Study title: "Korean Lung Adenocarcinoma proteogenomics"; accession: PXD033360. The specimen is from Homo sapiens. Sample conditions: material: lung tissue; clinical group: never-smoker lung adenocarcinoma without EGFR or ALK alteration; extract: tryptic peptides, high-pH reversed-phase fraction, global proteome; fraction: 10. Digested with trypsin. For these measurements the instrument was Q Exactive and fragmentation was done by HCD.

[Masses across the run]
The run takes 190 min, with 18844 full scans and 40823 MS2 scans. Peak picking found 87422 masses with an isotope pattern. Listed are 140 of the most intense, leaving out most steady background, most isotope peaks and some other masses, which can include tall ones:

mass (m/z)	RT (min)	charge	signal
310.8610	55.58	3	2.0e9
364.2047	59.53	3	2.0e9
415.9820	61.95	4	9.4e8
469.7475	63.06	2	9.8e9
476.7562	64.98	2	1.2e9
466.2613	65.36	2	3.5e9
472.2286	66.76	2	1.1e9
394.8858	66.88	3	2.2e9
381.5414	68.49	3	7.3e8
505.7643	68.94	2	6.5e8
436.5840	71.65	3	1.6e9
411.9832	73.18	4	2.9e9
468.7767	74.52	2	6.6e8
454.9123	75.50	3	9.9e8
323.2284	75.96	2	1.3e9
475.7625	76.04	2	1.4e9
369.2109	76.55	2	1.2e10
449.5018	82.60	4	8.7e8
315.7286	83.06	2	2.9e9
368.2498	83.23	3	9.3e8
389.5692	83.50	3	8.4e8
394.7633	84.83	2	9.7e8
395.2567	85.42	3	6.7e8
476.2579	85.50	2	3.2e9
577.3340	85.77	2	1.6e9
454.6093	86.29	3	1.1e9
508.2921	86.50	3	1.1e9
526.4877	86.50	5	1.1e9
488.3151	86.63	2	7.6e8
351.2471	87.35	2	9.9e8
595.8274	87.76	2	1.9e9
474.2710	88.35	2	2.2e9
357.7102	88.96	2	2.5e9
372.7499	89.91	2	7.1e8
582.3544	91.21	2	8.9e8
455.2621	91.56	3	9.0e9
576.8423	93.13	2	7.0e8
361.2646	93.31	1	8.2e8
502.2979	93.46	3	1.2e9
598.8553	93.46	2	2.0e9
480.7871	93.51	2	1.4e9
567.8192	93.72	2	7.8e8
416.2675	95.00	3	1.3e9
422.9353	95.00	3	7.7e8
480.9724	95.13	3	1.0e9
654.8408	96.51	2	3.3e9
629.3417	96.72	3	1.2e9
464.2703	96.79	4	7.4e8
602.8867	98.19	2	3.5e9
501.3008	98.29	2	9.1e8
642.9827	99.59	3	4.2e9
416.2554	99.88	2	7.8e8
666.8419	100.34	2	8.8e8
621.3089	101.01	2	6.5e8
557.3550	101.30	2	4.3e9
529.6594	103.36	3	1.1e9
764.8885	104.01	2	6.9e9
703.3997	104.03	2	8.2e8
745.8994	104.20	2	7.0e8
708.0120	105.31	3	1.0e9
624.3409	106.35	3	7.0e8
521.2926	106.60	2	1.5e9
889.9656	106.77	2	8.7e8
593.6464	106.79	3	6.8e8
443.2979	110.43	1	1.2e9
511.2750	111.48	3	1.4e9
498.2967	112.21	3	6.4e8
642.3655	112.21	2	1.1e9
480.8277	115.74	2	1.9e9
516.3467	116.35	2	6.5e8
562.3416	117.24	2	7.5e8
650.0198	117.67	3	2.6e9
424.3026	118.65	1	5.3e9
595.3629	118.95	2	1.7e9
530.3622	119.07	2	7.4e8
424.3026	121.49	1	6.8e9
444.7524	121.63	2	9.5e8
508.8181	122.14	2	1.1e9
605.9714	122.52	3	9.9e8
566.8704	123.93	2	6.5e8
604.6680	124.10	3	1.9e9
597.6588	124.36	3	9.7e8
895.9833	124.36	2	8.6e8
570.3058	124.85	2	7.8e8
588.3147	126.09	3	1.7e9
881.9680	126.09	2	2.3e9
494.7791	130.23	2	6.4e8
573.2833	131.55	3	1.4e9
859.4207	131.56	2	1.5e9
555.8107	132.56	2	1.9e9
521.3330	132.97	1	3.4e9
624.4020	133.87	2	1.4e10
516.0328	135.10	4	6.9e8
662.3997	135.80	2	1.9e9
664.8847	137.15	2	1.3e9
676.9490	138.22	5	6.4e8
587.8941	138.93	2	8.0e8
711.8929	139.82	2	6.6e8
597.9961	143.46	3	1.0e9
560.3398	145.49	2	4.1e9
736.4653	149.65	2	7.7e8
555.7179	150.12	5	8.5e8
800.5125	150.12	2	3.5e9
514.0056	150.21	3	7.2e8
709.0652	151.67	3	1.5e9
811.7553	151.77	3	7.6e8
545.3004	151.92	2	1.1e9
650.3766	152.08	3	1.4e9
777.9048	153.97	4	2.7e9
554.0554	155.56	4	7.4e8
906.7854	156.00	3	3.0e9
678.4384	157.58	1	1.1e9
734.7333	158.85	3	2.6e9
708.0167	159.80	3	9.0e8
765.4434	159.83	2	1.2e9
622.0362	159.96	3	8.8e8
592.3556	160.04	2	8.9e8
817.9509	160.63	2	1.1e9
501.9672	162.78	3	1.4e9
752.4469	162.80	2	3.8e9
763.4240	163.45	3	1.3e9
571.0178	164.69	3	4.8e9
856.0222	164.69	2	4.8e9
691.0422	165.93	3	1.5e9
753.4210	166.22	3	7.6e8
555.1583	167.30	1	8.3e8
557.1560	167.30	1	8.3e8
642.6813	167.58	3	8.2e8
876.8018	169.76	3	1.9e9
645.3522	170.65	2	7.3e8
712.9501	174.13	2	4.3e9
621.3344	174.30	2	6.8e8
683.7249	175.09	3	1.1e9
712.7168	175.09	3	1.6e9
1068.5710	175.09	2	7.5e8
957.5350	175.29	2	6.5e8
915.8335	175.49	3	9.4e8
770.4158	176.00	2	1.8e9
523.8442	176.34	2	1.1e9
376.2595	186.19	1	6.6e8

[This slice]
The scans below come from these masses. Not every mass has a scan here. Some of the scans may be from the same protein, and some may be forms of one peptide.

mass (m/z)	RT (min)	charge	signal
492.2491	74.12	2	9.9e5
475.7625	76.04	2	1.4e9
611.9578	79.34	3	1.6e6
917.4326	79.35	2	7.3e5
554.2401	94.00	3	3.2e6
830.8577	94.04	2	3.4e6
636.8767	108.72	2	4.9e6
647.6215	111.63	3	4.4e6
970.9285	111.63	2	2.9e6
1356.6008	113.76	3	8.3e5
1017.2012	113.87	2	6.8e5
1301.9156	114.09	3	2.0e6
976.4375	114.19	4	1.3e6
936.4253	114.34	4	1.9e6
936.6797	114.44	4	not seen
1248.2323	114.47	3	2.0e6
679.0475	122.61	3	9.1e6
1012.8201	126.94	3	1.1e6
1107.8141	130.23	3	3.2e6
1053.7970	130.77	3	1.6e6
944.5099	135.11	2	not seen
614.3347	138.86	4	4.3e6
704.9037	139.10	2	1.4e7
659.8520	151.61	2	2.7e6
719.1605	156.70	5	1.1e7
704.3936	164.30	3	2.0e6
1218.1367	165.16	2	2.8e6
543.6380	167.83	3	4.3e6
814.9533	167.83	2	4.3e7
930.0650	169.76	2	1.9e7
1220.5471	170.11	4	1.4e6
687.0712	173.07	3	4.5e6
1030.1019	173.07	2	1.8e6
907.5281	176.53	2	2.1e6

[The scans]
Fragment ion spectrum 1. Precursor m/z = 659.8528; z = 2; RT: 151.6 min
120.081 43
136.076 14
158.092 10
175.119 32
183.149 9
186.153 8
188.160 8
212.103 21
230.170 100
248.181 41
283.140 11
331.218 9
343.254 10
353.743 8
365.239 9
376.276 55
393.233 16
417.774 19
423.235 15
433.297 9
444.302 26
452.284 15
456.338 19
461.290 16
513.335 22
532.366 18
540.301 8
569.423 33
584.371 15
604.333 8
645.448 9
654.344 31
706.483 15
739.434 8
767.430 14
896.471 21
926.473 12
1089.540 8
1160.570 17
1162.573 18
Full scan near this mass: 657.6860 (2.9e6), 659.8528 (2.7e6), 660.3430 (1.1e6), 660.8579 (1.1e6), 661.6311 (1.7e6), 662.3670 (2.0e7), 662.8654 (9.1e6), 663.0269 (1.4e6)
Interpreted peaks:
mz,ion
175.12,y1
423.24,y3
926.47,y7
393.23,b1
540.30,b2
654.34,b3
767.43,b4
896.47,b5
158.09,y1-NH3
365.24,a1
739.43,a4
120.08,F immonium
136.08,Y immonium
230.17,intact tag
Best match: [TMT6plex]-YFNIEFTR (99%)

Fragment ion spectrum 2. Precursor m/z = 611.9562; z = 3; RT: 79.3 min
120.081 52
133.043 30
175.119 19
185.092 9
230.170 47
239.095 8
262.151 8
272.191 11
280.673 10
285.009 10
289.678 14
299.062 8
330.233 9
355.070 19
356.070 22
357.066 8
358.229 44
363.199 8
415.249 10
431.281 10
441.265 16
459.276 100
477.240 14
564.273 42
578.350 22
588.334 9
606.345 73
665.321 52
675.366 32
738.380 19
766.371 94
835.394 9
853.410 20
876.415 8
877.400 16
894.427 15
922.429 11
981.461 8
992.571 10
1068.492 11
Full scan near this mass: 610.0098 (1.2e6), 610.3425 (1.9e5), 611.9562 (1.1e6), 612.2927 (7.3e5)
Interpreted peaks:
mz,ion
175.12,y1
262.15,y2
363.20,y3
477.24,y4
564.27,y5
665.32,y6
894.43,y8
981.46,y9
358.23,b1
459.28,b2
606.35,b3
766.37,b4
853.41,b5
1068.49,b7
876.42,y8-H2O
877.40,y8-NH3
441.27,b2-H2O
588.33,b3-H2O
835.39,b5-H2O
922.43,b6-H2O
330.23,a1
431.28,a2
578.35,a3
738.38,a4
120.08,F immonium
133.04,C(cam) immonium
230.17,intact tag
Best match: [TMT6plex]-QTFC[Carbamidomethyl]SSQTTSNTSR (99%)

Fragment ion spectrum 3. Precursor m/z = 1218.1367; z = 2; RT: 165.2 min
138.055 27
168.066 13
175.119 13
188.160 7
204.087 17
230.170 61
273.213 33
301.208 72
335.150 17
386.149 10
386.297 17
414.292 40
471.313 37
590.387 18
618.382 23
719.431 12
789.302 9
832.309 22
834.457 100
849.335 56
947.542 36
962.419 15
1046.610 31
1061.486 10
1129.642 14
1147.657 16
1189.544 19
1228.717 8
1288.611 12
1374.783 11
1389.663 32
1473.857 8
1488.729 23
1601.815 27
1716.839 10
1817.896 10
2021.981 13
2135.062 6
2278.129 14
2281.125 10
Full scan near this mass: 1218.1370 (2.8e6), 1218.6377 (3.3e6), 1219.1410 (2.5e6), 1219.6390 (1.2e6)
Interpreted peaks:
mz,ion
175.12,y1
335.15,y2
849.34,y6
962.42,y7
1061.49,y8
1189.54,y9
1288.61,y10
1389.66,y11
1488.73,y12
1601.82,y13
1716.84,y14
1817.90,y15
2021.98,y17
2135.06,y18
301.21,b1
414.29,b2
471.31,b3
618.38,b4
719.43,b5
834.46,b6
947.54,b7
1046.61,b8
1147.66,b9
1374.78,b11
1473.86,b12
832.31,y6-NH3
1129.64,b9-H2O
1228.72,b10-H2O
273.21,a1
386.30,a2
590.39,a4
386.15,internal PQC[Carbamidomethyl]
230.17,intact tag
Best match: [TMT6plex]-ALGFTDIVTVQVLPQC[Carbamidomethyl]EC[Carbamidomethyl]R (99%)

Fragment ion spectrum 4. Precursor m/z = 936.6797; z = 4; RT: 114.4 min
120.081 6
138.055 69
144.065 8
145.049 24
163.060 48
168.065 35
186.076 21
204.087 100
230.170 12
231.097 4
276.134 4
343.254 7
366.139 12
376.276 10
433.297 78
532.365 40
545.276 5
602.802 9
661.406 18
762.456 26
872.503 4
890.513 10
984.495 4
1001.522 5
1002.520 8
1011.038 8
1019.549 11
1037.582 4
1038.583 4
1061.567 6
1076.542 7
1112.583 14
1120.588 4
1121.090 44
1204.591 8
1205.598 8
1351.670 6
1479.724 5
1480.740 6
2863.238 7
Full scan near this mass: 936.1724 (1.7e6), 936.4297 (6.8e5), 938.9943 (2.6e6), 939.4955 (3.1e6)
Interpreted peaks:
mz,ion
376.28,y1
433.30,y2
532.37,y3
661.41,y4
762.46,y5
890.51,y6
1037.58,y7
343.25,b1
1001.52,b7
872.50,y6-H2O
984.50,b7-NH3
138.06,oxonium HexNAc fragment
144.07,oxonium HexNAc fragment
168.07,oxonium HexNAc-2H2O
186.08,oxonium HexNAc-H2O
204.09,oxonium HexNAc
366.14,oxonium HexHexNAc
1019.55,Y0++
1121.09,Y1++
231.10,internal TE
276.13,internal QF
120.08,F immonium
230.17,intact tag
1038.58,y7 isotope
Best match: [TMT6plex]-LTNNSNQFQTEVGK[TMT6plex] carrying about 1705 Da of N-glycan of unsettled composition, taking the precursor as the M+1 isotope peak (90%)

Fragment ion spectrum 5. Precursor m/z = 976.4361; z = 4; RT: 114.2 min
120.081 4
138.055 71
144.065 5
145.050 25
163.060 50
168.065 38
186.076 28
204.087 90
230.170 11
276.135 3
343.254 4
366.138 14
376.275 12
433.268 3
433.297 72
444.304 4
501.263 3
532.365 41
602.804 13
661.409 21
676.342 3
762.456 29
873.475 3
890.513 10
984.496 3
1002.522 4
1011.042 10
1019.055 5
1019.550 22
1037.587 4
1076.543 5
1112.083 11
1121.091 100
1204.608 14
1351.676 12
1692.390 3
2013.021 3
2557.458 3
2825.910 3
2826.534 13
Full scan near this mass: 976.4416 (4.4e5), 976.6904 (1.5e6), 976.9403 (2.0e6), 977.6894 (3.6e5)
Interpreted peaks:
mz,ion
376.28,y1
433.30,y2
532.37,y3
661.41,y4
762.46,y5
890.51,y6
1037.59,y7
343.25,b1
444.30,b2
984.50,b7-NH3
138.06,oxonium HexNAc fragment
144.07,oxonium HexNAc fragment
168.07,oxonium HexNAc-2H2O
186.08,oxonium HexNAc-H2O
204.09,oxonium HexNAc
366.14,oxonium HexHexNAc
1019.55,Y0++
1121.09,Y1++
276.14,internal QF
120.08,F immonium
230.17,intact tag
Best match: [TMT6plex]-LTN[Glycan:HexNAc2Hex9]NSNQFQTEVGK[TMT6plex] (90%)

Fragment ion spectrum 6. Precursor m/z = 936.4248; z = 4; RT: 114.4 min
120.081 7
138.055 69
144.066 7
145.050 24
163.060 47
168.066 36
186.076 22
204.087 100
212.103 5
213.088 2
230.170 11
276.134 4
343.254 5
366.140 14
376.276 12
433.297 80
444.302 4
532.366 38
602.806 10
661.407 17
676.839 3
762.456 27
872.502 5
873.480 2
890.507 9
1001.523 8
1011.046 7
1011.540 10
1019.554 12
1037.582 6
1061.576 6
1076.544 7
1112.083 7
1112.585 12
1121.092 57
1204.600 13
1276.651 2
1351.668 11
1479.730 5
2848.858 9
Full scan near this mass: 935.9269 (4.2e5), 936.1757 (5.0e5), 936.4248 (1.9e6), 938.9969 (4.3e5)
Interpreted peaks: -
Best match: none found

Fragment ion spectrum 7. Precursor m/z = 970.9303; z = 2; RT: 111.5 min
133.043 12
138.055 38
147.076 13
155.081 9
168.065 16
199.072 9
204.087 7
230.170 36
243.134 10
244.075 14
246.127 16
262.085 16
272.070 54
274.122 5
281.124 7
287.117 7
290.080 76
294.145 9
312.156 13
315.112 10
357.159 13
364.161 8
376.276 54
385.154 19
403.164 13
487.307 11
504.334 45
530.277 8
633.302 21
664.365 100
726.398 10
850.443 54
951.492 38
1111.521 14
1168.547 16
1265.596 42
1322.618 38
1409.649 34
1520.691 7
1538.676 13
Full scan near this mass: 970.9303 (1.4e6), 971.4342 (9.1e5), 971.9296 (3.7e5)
Interpreted peaks:
mz,ion
376.28,y1
504.33,y2
664.37,y3
850.44,y4
951.49,y5
1111.52,y6
1168.55,y7
1265.60,y8
633.30,y8++
1322.62,y9
1409.65,y10
290.08,b2
403.16,b3
487.31,y2-NH3
1520.69,y11-H2O
272.07,b2-H2O
385.15,b3-H2O
262.09,a2
155.08,internal GP
243.13,internal IE
246.13,internal C[Carbamidomethyl]I-CO
274.12,internal C[Carbamidomethyl]I
315.11,internal PGC[Carbamidomethyl]
133.04,C(cam) immonium
230.17,intact tag
Best match: EC[Carbamidomethyl]IESGPGC[Carbamidomethyl]TWC[Carbamidomethyl]QK[TMT6plex] (99%)

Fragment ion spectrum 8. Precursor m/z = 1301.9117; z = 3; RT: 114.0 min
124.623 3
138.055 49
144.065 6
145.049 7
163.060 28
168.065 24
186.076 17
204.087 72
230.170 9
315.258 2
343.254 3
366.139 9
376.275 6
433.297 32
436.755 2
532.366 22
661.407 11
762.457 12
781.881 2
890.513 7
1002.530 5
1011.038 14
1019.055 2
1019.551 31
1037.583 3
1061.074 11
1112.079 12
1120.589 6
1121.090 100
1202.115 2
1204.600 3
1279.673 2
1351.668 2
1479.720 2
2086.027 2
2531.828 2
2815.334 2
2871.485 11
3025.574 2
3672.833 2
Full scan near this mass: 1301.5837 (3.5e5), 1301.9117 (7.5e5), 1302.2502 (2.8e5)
Interpreted peaks:
mz,ion
376.28,y1
433.30,y2
532.37,y3
661.41,y4
762.46,y5
890.51,y6
1037.58,y7
1279.67,y9
343.25,b1
436.76,y6-H2O++
315.26,a1
138.06,oxonium HexNAc fragment
144.07,oxonium HexNAc fragment
168.07,oxonium HexNAc-2H2O
186.08,oxonium HexNAc-H2O
204.09,oxonium HexNAc
366.14,oxonium HexHexNAc
1019.55,Y0++
1121.09,Y1++
230.17,intact tag
Best match: [TMT6plex]-LTN[Glycan:HexNAc2Hex9]NSNQFQTEVGK[TMT6plex] at M+1 (90%)

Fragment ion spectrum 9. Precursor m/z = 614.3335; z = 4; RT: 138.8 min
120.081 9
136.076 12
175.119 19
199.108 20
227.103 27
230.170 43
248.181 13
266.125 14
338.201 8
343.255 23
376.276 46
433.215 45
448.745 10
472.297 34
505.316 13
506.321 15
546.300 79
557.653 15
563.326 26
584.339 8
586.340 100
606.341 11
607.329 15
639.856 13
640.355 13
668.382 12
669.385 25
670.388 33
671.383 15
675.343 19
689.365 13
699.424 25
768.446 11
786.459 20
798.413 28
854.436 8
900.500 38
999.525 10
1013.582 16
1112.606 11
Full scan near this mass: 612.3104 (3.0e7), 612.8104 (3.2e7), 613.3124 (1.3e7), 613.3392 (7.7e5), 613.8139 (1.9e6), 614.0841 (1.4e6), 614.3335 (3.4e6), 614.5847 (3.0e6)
Interpreted peaks:
mz,ion
175.12,y1
433.22,y4
546.30,y5
675.34,y6
343.26,b1
472.30,b2
586.34,b3
699.42,b4
786.46,b5
900.50,b6
1013.58,b7
639.86,b9++
999.53,y9-CH4SO
1112.61,y10-CH4SO
768.45,b5-H2O
266.13,internal HQ
230.17,intact tag
640.36,b9++ isotope
Best match: [TMT6plex]-IENLSNLHQLQM[Oxidation]LELGSNR (90%)

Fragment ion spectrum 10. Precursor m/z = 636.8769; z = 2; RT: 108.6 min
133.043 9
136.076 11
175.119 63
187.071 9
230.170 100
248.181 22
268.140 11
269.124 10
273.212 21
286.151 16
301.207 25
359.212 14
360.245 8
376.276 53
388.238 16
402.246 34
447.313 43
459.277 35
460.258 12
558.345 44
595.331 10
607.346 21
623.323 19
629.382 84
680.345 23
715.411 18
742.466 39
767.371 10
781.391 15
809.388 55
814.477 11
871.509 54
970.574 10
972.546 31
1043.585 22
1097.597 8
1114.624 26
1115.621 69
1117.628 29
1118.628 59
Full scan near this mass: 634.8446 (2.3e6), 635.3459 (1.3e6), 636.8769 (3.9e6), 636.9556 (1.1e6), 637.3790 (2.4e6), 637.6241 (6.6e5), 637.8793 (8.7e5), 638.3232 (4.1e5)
Interpreted peaks:
mz,ion
175.12,y1
402.25,y3
715.41,y6
814.48,y7
972.55,y9
301.21,b1
388.24,b2
459.28,b3
558.35,b4
629.38,b5
742.47,b6
871.51,b7
970.57,b8
286.15,y2-NH3
273.21,a1
360.25,a2
230.17,intact tag
Best match: [TMT6plex]-ASAVALEVQR (99%)

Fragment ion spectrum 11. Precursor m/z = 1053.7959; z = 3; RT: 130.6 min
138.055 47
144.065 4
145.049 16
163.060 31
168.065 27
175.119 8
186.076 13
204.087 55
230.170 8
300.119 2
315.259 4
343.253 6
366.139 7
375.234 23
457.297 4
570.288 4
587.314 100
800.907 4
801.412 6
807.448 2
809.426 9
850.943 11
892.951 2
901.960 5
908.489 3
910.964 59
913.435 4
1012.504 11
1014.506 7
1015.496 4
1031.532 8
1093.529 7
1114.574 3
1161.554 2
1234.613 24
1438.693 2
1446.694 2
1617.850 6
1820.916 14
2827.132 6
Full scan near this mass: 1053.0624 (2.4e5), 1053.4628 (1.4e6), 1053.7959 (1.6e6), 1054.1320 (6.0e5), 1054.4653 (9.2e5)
Interpreted peaks:
mz,ion
175.12,y1
375.23,y3
587.31,y5
913.44,y9
1161.55,y11
343.25,b1
457.30,b2
1031.53,b8
570.29,y5-NH3
1014.51,b8-NH3
315.26,a1
138.06,oxonium HexNAc fragment
144.07,oxonium HexNAc fragment
168.07,oxonium HexNAc-2H2O
186.08,oxonium HexNAc-H2O
204.09,oxonium HexNAc
366.14,oxonium HexHexNAc
809.43,Y0++
910.96,Y1++
1012.50,Y2++
1093.53,Y3++
1617.85,Y0
1820.92,Y1
300.12,internal PDS
230.17,intact tag
Best match: [TMT6plex]-LN[Glycan:HexNAc2Hex7]FTGPGDPDSIR at M+1 (90%)

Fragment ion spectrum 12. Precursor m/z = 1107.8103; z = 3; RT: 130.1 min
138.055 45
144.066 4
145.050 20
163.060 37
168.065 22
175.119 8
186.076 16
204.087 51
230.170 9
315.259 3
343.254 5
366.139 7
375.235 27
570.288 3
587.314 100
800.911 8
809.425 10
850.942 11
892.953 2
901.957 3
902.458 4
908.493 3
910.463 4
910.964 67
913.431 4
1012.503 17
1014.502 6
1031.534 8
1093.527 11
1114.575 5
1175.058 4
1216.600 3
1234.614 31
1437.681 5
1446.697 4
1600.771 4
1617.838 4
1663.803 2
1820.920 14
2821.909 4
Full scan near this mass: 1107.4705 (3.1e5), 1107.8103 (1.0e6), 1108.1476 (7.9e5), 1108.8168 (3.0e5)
Interpreted peaks:
mz,ion
175.12,y1
375.24,y3
587.31,y5
913.43,y9
343.25,b1
1031.53,b8
570.29,y5-NH3
315.26,a1
138.06,oxonium HexNAc fragment
144.07,oxonium HexNAc fragment
168.07,oxonium HexNAc-2H2O
186.08,oxonium HexNAc-H2O
204.09,oxonium HexNAc
366.14,oxonium HexHexNAc
809.43,Y0++
910.96,Y1++
1012.50,Y2++
1093.53,Y3++
1617.84,Y0
1820.92,Y1
230.17,intact tag
Best match: [TMT6plex]-LN[Glycan:HexNAc2Hex8]FTGPGDPDSIR at M+1 (90%)

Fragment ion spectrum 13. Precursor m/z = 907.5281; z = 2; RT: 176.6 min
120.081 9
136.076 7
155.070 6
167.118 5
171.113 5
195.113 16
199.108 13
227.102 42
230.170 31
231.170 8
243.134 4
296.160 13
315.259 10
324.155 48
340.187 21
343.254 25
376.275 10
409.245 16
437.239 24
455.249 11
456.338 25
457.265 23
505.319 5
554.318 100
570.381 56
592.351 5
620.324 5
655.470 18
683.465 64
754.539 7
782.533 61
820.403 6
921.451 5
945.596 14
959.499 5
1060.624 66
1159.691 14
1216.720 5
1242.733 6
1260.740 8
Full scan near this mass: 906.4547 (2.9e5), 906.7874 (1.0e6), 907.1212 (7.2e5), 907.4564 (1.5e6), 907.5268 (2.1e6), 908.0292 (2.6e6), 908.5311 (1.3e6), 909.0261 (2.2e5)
Interpreted peaks:
mz,ion
231.17,y2
457.27,y4
554.32,y5
343.25,b1
456.34,b2
570.38,b3
683.47,b4
782.53,b5
945.60,b6
1060.62,b7
1159.69,b8
1260.74,b9
1242.73,b9-H2O
315.26,a1
655.47,a4
754.54,a5
167.12,internal PP-CO
171.11,internal TP-CO
195.11,internal PP
199.11,internal TP
227.10,internal PE
243.13,internal EL
296.16,internal TPP
324.16,internal PPE
340.19,internal PEL
437.24,internal PPEL
136.08,Y immonium
230.17,intact tag
Best match: [TMT6plex]-LLNLVYDVTPPELV (99%)

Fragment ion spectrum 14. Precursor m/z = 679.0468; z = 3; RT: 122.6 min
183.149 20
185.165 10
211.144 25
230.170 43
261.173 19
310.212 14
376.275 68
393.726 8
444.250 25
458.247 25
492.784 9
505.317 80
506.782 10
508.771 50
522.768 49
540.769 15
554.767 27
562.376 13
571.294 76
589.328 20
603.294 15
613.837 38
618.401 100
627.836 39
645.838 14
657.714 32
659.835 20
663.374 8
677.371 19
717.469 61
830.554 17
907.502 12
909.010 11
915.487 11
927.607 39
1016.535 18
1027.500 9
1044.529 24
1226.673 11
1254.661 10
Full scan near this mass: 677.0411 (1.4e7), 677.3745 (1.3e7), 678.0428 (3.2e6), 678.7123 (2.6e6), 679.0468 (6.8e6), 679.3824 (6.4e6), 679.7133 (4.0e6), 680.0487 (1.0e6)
Interpreted peaks:
mz,ion
376.28,y1
505.32,y2
618.40,y3
717.47,y4
830.55,y5
927.61,y6
554.77,b7++
603.29,b8++
659.84,b9++
589.33,b3-NH3
915.49,b6-CH4SO
1044.53,b7-CH4SO
1254.66,b9-CH4SO
657.71,p-CH4SO+++
183.15,internal PL-CO
211.14,internal PL
310.21,internal PLV
230.17,intact tag
Best match: [TMT6plex]-RYGPM[Oxidation]EEPLVIEK[TMT6plex] (99%)

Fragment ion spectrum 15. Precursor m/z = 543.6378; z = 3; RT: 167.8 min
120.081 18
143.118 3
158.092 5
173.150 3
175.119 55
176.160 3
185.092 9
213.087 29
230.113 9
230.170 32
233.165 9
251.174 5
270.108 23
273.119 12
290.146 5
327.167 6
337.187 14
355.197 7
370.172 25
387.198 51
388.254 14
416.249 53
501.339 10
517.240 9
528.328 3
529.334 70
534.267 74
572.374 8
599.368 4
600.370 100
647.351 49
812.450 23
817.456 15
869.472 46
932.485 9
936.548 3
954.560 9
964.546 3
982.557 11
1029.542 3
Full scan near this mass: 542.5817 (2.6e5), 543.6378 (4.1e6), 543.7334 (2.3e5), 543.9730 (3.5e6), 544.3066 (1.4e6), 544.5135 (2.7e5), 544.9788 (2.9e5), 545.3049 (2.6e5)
Interpreted peaks:
mz,ion
175.12,y1
290.15,y2
387.20,y3
534.27,y4
647.35,y5
817.46,y7
932.49,y8
1029.54,y9
416.25,b1
529.33,b2
600.37,b3
812.45,b5
869.47,b6
982.56,b7
158.09,y1-NH3
273.12,y2-NH3
370.17,y3-NH3
517.24,y4-NH3
964.55,b7-H2O
388.25,a1
501.34,a2
572.37,a3
954.56,a7
185.09,internal PD-CO
213.09,internal PD
270.11,internal PDG
120.08,F immonium
230.17,intact tag
Best match: [TMT6plex]-WLAPDGLIFPDR (99%)

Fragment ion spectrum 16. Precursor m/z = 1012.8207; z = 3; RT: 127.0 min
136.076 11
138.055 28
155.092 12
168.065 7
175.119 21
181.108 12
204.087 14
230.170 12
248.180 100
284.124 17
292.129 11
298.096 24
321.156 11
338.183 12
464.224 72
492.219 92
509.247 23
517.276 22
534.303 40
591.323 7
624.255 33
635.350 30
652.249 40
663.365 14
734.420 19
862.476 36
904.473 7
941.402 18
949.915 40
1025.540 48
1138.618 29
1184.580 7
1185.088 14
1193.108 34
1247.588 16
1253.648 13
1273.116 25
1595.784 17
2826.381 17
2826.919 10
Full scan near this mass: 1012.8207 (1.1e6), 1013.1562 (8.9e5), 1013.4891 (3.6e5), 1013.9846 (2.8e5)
Interpreted peaks:
mz,ion
175.12,y1
338.18,y2
534.30,y4
635.35,y5
734.42,y6
862.48,y7
1025.54,y8
1138.62,y9
1253.65,y10
1595.78,y13
949.92,b15++
321.16,y2-NH3
517.28,y4-NH3
941.40,b15-NH3++
136.08,Y immonium
230.17,intact tag
Best match: [TMT6plex]-QATAHC[Carbamidomethyl]PN[Ammonia-loss]SYVNNNDIYQVTPVYR (20%); else [TMT6plex]-Q[Ammonia-loss]ATAHC[Carbamidomethyl]PNSYVNNNDIYQVTPVYR (15%); else none of these (65%)

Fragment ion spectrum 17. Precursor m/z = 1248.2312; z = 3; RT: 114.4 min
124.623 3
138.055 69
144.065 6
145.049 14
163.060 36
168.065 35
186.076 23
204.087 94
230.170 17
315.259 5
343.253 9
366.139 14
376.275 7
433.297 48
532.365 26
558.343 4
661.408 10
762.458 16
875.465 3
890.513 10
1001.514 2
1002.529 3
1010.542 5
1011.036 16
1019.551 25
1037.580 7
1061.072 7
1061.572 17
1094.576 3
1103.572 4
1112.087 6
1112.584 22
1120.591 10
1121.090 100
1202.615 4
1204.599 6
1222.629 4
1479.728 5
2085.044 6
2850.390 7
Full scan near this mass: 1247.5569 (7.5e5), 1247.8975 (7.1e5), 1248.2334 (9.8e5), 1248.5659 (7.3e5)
Interpreted peaks:
mz,ion
376.28,y1
433.30,y2
532.37,y3
661.41,y4
762.46,y5
890.51,y6
1037.58,y7
343.25,b1
558.34,b3
1001.51,b7
315.26,a1
138.06,oxonium HexNAc fragment
144.07,oxonium HexNAc fragment
168.07,oxonium HexNAc-2H2O
186.08,oxonium HexNAc-H2O
204.09,oxonium HexNAc
366.14,oxonium HexHexNAc
1019.55,Y0++
1121.09,Y1++
1222.63,Y2++
230.17,intact tag
Best match: [TMT6plex]-LTN[Glycan:HexNAc2Hex8]NSNQFQTEVGK[TMT6plex] at M+2 (90%)

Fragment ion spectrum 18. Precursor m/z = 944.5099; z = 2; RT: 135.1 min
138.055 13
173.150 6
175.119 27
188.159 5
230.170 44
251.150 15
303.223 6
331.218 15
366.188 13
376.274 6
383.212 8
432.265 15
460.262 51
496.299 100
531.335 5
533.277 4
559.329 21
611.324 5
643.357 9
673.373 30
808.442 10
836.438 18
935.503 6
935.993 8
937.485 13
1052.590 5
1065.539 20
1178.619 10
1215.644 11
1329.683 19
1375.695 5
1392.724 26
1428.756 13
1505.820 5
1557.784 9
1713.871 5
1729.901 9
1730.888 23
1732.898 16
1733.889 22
Interpreted peaks:
mz,ion
175.12,y1
383.21,y3
496.30,y4
611.32,y5
1052.59,y9
1215.64,y10
1329.68,y11
1428.76,y12
1557.78,y13
331.22,b1
460.26,b2
559.33,b3
673.37,b4
836.44,b5
937.49,b6
1065.54,b7
1178.62,b8
1392.72,b10
1505.82,b11
1713.87,b13
366.19,y3-NH3
1375.70,b10-NH3
303.22,a1
432.27,a2
531.34,a3
808.44,a5
935.50,p-H2O++
935.99,p-NH3++
251.15,internal LH
230.17,intact tag
Best match: [TMT6plex]-TEVNYTQLVDLHAR (99%)

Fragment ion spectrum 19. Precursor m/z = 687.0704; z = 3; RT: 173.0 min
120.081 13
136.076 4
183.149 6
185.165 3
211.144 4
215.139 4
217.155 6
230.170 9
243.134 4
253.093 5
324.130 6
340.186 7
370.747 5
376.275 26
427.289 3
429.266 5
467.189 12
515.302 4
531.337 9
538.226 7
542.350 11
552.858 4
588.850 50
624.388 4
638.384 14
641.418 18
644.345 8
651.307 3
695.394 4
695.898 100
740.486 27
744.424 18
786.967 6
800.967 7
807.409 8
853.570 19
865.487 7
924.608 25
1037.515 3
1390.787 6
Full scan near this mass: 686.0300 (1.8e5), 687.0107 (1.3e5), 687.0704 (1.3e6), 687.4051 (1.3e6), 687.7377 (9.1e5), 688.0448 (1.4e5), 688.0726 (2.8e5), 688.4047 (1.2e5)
Interpreted peaks:
mz,ion
217.16,y2
429.27,b2
542.35,b3
641.42,b4
740.49,b5
853.57,b6
924.61,b7
531.34,b8++
588.85,b9++
638.38,b10++
1390.79,b11
695.90,b11++
744.42,b12++
800.97,b13++
865.49,b14++
624.39,b4-NH3
183.15,internal PI-CO
211.14,internal PI
215.14,internal IE-CO
243.13,internal IE
253.09,internal HD
324.13,internal AHD
340.19,internal PIE
467.19,internal HDVD
230.17,intact tag
Best match: [TMT6plex]-AQLVVIAHDVDPIELVV (99%)

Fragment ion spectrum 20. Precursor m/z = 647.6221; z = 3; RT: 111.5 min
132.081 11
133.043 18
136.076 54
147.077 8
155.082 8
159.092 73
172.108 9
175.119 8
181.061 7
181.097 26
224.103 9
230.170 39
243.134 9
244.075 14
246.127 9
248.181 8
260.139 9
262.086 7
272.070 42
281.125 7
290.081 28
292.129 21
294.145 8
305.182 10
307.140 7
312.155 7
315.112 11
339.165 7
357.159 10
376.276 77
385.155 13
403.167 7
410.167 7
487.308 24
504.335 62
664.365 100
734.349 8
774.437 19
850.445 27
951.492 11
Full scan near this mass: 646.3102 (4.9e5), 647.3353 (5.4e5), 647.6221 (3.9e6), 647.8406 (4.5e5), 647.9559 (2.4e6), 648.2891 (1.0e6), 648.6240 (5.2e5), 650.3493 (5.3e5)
Same neutral mass as scan 7, at another charge and at about the same time. Shared peaks include that scan's b2, b3, y1, y2, y3, y4 and y5.
Interpreted peaks:
mz,ion
376.28,y1
504.34,y2
664.37,y3
850.45,y4
951.49,y5
290.08,b2
403.17,b3
487.31,y2-NH3
272.07,b2-H2O
385.16,b3-H2O
262.09,a2
155.08,internal GP
243.13,internal IE
315.11,internal PGC[Carbamidomethyl]
133.04,C(cam) immonium
159.09,W immonium
230.17,intact tag
Best match: EC[Carbamidomethyl]IESGPGC[Carbamidomethyl]TWC[Carbamidomethyl]QK[TMT6plex] (99%)

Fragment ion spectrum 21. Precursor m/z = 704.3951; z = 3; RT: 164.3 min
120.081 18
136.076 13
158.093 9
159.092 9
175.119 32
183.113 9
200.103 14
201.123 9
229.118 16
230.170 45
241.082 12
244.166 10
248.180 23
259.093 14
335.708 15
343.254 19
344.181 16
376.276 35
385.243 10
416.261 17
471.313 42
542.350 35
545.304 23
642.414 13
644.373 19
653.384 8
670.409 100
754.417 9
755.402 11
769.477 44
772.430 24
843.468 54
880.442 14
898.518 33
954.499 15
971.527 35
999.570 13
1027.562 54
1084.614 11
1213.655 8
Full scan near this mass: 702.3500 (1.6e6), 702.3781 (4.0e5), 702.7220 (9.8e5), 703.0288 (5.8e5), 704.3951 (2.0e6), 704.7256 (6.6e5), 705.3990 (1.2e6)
Interpreted peaks:
mz,ion
175.12,y1
416.26,y3
545.30,y4
644.37,y5
772.43,y6
843.47,y7
971.53,y8
1084.61,y9
1213.66,y10
343.25,b1
471.31,b2
542.35,b3
670.41,b4
769.48,b5
898.52,b6
1027.56,b7
158.09,y1-NH3
754.42,y6-H2O
755.40,y6-NH3
954.50,y8-NH3
653.38,b4-NH3
642.41,a4
999.57,a7
200.10,internal QA
201.12,internal VE-CO
229.12,internal VE
241.08,internal EE-H2O
259.09,internal EE
230.17,intact tag
Best match: [TMT6plex]-LQAQVEELQAQVEQLR (99%)

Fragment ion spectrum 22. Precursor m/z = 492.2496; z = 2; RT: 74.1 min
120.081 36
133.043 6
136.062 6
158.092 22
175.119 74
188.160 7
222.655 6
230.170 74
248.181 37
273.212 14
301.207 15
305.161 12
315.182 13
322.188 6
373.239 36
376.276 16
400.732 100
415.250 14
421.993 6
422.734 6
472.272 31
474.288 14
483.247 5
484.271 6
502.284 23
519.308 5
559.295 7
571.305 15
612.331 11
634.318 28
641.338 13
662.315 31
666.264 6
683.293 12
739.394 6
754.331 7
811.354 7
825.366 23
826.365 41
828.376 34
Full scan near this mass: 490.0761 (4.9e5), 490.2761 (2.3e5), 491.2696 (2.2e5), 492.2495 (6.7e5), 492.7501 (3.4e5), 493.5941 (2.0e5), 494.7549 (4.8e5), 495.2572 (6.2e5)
Interpreted peaks:
mz,ion
175.12,y1
322.19,y2
683.29,y6
301.21,b1
415.25,b3
502.28,b4
662.32,b5
158.09,y1-NH3
305.16,y2-NH3
666.26,y6-NH3
484.27,b4-H2O
273.21,a1
474.29,a4
634.32,a5
483.25,p-H2O++
120.08,F immonium
133.04,C(cam) immonium
230.17,intact tag
Best match: [TMT6plex]-AGGSC[Carbamidomethyl]FR (98%)

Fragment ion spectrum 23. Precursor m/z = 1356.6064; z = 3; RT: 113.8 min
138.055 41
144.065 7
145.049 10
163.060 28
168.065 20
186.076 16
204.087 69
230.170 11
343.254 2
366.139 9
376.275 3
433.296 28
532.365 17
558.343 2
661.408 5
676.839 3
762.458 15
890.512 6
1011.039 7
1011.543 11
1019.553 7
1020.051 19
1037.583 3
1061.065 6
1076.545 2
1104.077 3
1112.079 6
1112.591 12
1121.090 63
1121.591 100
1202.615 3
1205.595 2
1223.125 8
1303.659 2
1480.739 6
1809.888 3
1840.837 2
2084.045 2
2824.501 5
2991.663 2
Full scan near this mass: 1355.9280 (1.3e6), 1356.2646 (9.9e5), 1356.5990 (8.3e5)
Interpreted peaks:
mz,ion
376.28,y1
433.30,y2
532.37,y3
661.41,y4
762.46,y5
890.51,y6
1037.58,y7
343.25,b1
558.34,b3
138.06,oxonium HexNAc fragment
144.07,oxonium HexNAc fragment
168.07,oxonium HexNAc-2H2O
186.08,oxonium HexNAc-H2O
204.09,oxonium HexNAc
366.14,oxonium HexHexNAc
1121.09,Y1++
1303.66,Y3++
230.17,intact tag
1121.59,Y1++ isotope
Best match: [TMT6plex]-LTNNSNQFQTEVGK[TMT6plex] carrying about 2029 Da of N-glycan of unsettled composition, taking the precursor as the M+1 isotope peak (90%)

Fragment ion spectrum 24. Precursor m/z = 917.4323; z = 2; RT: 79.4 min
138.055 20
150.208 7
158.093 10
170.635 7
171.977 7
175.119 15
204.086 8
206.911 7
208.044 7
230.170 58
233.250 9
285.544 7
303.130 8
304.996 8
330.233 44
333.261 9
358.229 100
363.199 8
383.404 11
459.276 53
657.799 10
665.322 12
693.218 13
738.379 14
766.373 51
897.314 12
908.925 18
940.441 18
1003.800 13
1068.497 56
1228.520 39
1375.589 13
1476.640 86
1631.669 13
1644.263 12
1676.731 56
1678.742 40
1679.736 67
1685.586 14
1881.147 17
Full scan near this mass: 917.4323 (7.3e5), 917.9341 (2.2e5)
The same neutral mass as scan 2, in a different charge state and at about the same time. The peaks in common include scan 2's b1, b2, b4, b7, y1, y3 and y6.
Interpreted peaks:
mz,ion
175.12,y1
363.20,y3
665.32,y6
1228.52,y11
1375.59,y12
1476.64,y13
358.23,b1
459.28,b2
766.37,b4
940.44,b6
1068.50,b7
158.09,y1-NH3
330.23,a1
738.38,a4
908.93,p-NH3++
303.13,internal SSQ
230.17,intact tag
Best match: [TMT6plex]-QTFC[Carbamidomethyl]SSQTTSNTSR (99%)

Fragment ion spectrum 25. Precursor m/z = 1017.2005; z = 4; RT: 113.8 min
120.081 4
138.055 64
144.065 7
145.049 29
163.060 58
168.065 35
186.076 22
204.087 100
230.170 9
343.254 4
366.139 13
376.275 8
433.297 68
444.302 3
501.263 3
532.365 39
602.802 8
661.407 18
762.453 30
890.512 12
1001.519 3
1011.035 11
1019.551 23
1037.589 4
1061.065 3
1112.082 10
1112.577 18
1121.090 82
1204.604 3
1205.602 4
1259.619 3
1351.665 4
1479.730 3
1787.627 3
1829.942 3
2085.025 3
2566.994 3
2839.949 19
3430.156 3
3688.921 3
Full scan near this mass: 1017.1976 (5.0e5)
Interpreted peaks:
mz,ion
376.28,y1
433.30,y2
532.37,y3
661.41,y4
762.45,y5
890.51,y6
1037.59,y7
343.25,b1
444.30,b2
1001.52,b7
1259.62,b9-NH3
138.06,oxonium HexNAc fragment
144.07,oxonium HexNAc fragment
168.07,oxonium HexNAc-2H2O
186.08,oxonium HexNAc-H2O
204.09,oxonium HexNAc
366.14,oxonium HexHexNAc
1019.55,Y0++
1121.09,Y1++
120.08,F immonium
230.17,intact tag
Best match: [TMT6plex]-LTN[Glycan:HexNAc2Hex10]NSNQFQTEVGK[TMT6plex] at M+1 (90%)

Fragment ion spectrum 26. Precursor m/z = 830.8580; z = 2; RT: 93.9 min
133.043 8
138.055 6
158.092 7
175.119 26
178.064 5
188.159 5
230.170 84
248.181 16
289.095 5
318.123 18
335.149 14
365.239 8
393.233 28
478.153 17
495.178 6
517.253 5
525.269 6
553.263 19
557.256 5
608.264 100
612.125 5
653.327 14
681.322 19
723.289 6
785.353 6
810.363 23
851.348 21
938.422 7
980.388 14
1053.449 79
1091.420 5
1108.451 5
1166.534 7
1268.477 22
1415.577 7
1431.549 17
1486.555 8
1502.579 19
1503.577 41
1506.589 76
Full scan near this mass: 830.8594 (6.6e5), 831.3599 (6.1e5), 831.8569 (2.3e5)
Interpreted peaks:
mz,ion
175.12,y1
335.15,y2
495.18,y3
608.26,y4
723.29,y5
851.35,y6
980.39,y7
1108.45,y8
1268.48,y9
393.23,b1
553.26,b2
681.32,b3
810.36,b4
938.42,b5
1053.45,b6
1166.53,b7
158.09,y1-NH3
318.12,y2-NH3
478.15,y3-NH3
1091.42,y8-NH3
365.24,a1
525.27,a2
653.33,a3
289.10,internal C[Carbamidomethyl]Q
133.04,C(cam) immonium
230.17,intact tag
Best match: [TMT6plex]-YC[Carbamidomethyl]QEQDLC[Carbamidomethyl]C[Carbamidomethyl]R (99%)

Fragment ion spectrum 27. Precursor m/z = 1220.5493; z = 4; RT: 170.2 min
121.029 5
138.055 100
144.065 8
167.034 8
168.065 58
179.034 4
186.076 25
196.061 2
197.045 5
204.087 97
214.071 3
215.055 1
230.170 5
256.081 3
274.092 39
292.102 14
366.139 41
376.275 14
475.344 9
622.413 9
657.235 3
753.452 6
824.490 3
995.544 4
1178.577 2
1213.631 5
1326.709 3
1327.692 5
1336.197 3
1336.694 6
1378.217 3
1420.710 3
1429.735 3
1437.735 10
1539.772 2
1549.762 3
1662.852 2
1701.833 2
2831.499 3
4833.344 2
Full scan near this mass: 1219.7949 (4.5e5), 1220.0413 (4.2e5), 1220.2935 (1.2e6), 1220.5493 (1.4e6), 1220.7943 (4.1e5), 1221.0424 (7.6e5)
Interpreted peaks: -
Best match: unidentified

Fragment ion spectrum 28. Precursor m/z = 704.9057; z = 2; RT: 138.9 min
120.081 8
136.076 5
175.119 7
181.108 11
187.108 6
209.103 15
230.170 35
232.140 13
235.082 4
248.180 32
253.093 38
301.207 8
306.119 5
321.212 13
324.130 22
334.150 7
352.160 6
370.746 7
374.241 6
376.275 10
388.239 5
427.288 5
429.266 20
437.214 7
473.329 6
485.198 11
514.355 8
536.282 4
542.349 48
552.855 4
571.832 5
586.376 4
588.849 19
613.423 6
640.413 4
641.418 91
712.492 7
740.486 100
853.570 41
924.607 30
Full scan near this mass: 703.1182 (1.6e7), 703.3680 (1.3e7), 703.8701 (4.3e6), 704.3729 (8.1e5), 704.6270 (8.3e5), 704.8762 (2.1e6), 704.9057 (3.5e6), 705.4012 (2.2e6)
Compared with scan 19, this peptide measures about 650.39 Da lighter. The peaks in common include scan 19's b2, b3, b4, b5, b6, b7 and b9++.
Interpreted peaks:
mz,ion
485.20,y4
301.21,b1
429.27,b2
542.35,b3
641.42,b4
740.49,b5
853.57,b6
924.61,b7
588.85,b9++
514.36,a3
613.42,a4
712.49,a5
181.11,internal AH-CO
209.10,internal AH
253.09,internal HD
324.13,internal AHD
352.16,internal HDV
437.21,internal IAHD
230.17,intact tag
Best match: [TMT6plex]-AQLVVIAHDVD (99%)

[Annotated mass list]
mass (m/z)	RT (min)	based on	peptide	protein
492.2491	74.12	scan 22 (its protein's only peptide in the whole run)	[TMT6plex]-AGGSC[Carbamidomethyl]FR	MEGF8 (rests on one peptide)
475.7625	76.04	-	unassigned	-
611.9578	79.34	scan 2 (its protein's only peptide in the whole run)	[TMT6plex]-QTFC[Carbamidomethyl]SSQTTSNTSR	POLR3E (rests on one peptide)
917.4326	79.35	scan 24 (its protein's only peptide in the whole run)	[TMT6plex]-QTFC[Carbamidomethyl]SSQTTSNTSR	POLR3E (rests on one peptide)
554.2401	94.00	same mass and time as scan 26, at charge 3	[TMT6plex]-YC[Carbamidomethyl]QEQDLC[Carbamidomethyl]C[Carbamidomethyl]R	TINAGL1
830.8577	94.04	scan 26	[TMT6plex]-YC[Carbamidomethyl]QEQDLC[Carbamidomethyl]C[Carbamidomethyl]R	TINAGL1
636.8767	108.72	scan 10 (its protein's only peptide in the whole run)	[TMT6plex]-ASAVALEVQR	EEF2K (rests on one peptide)
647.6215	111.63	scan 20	EC[Carbamidomethyl]IESGPGC[Carbamidomethyl]TWC[Carbamidomethyl]QK[TMT6plex]	ITGB2
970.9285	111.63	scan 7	EC[Carbamidomethyl]IESGPGC[Carbamidomethyl]TWC[Carbamidomethyl]QK[TMT6plex]	ITGB2
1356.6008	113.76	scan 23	[TMT6plex]-LTNNSNQFQTEVGK[TMT6plex] plus an N-glycan near 2029 Da; its composition is open, taking the precursor as the M+1 isotope peak	ITGB2
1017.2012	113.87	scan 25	[TMT6plex]-LTN[Glycan:HexNAc2Hex10]NSNQFQTEVGK[TMT6plex] at M+1	ITGB2
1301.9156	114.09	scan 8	[TMT6plex]-LTN[Glycan:HexNAc2Hex9]NSNQFQTEVGK[TMT6plex] at M+1	ITGB2
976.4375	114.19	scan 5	[TMT6plex]-LTN[Glycan:HexNAc2Hex9]NSNQFQTEVGK[TMT6plex]	ITGB2
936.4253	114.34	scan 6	unassigned	-
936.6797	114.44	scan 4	[TMT6plex]-LTNNSNQFQTEVGK[TMT6plex] plus an N-glycan near 1705 Da; its composition is open, taking the precursor as the M+1 isotope peak	ITGB2
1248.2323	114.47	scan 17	[TMT6plex]-LTN[Glycan:HexNAc2Hex8]NSNQFQTEVGK[TMT6plex] at M+2	ITGB2
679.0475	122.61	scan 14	[TMT6plex]-RYGPM[Oxidation]EEPLVIEK[TMT6plex]	GPX4
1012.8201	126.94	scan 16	[TMT6plex]-QATAHC[Carbamidomethyl]PN[Ammonia-loss]SYVNNNDIYQVTPVYR (only a guess)	TINAGL1, if the peptide is right
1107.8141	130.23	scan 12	[TMT6plex]-LN[Glycan:HexNAc2Hex8]FTGPGDPDSIR at M+1	ITGB2
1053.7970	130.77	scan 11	[TMT6plex]-LN[Glycan:HexNAc2Hex7]FTGPGDPDSIR at M+1	ITGB2
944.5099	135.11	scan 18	[TMT6plex]-TEVNYTQLVDLHAR	GPX4
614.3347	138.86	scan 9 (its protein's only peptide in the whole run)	[TMT6plex]-IENLSNLHQLQM[Oxidation]LELGSNR	PPP1R7 (rests on one peptide)
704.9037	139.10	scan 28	[TMT6plex]-AQLVVIAHDVD	RPL7A
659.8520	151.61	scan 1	[TMT6plex]-YFNIEFTR	PRMT1
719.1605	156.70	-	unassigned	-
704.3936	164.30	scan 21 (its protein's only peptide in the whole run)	[TMT6plex]-LQAQVEELQAQVEQLR	CDR2L (rests on one peptide)
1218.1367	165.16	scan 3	[TMT6plex]-ALGFTDIVTVQVLPQC[Carbamidomethyl]EC[Carbamidomethyl]R	ITGB2
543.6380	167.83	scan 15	[TMT6plex]-WLAPDGLIFPDR	PRMT1
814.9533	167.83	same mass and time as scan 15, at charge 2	[TMT6plex]-WLAPDGLIFPDR	PRMT1
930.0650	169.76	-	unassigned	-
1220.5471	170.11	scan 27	unassigned	-
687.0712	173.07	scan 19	[TMT6plex]-AQLVVIAHDVDPIELVV	RPL7A
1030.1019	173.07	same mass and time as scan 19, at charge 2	[TMT6plex]-AQLVVIAHDVDPIELVV	RPL7A
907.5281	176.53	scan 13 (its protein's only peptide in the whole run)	[TMT6plex]-LLNLVYDVTPPELV	EIF2B4 (rests on one peptide)

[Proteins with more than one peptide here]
- Scans 1 and 15: 2 peptides of Protein arginine N-methyltransferase 1 (PRMT1, Q99873). These scans cover residues 184-195 and 287-294 of its 371 residues.
- Scans 3, 4, 5, 7, 8, 11, 12, 17, 20, 23 and 25: 4 peptides of Integrin beta-2 (ITGB2, P05107). These scans cover residues 35-61, 210-223 and 430-448 of its 769 residues.
- Scans 14 and 18: 2 peptides of Phospholipid hydroperoxide glutathione peroxidase GPX4 (GPX4, P36969). These scans cover residues 76-89 and 179-191 of its 197 residues.
- Scans 19 and 28: 2 peptides of Large ribosomal subunit protein eL8 (RPL7A, P62424). These scans cover residues 152-168 of its 266 residues.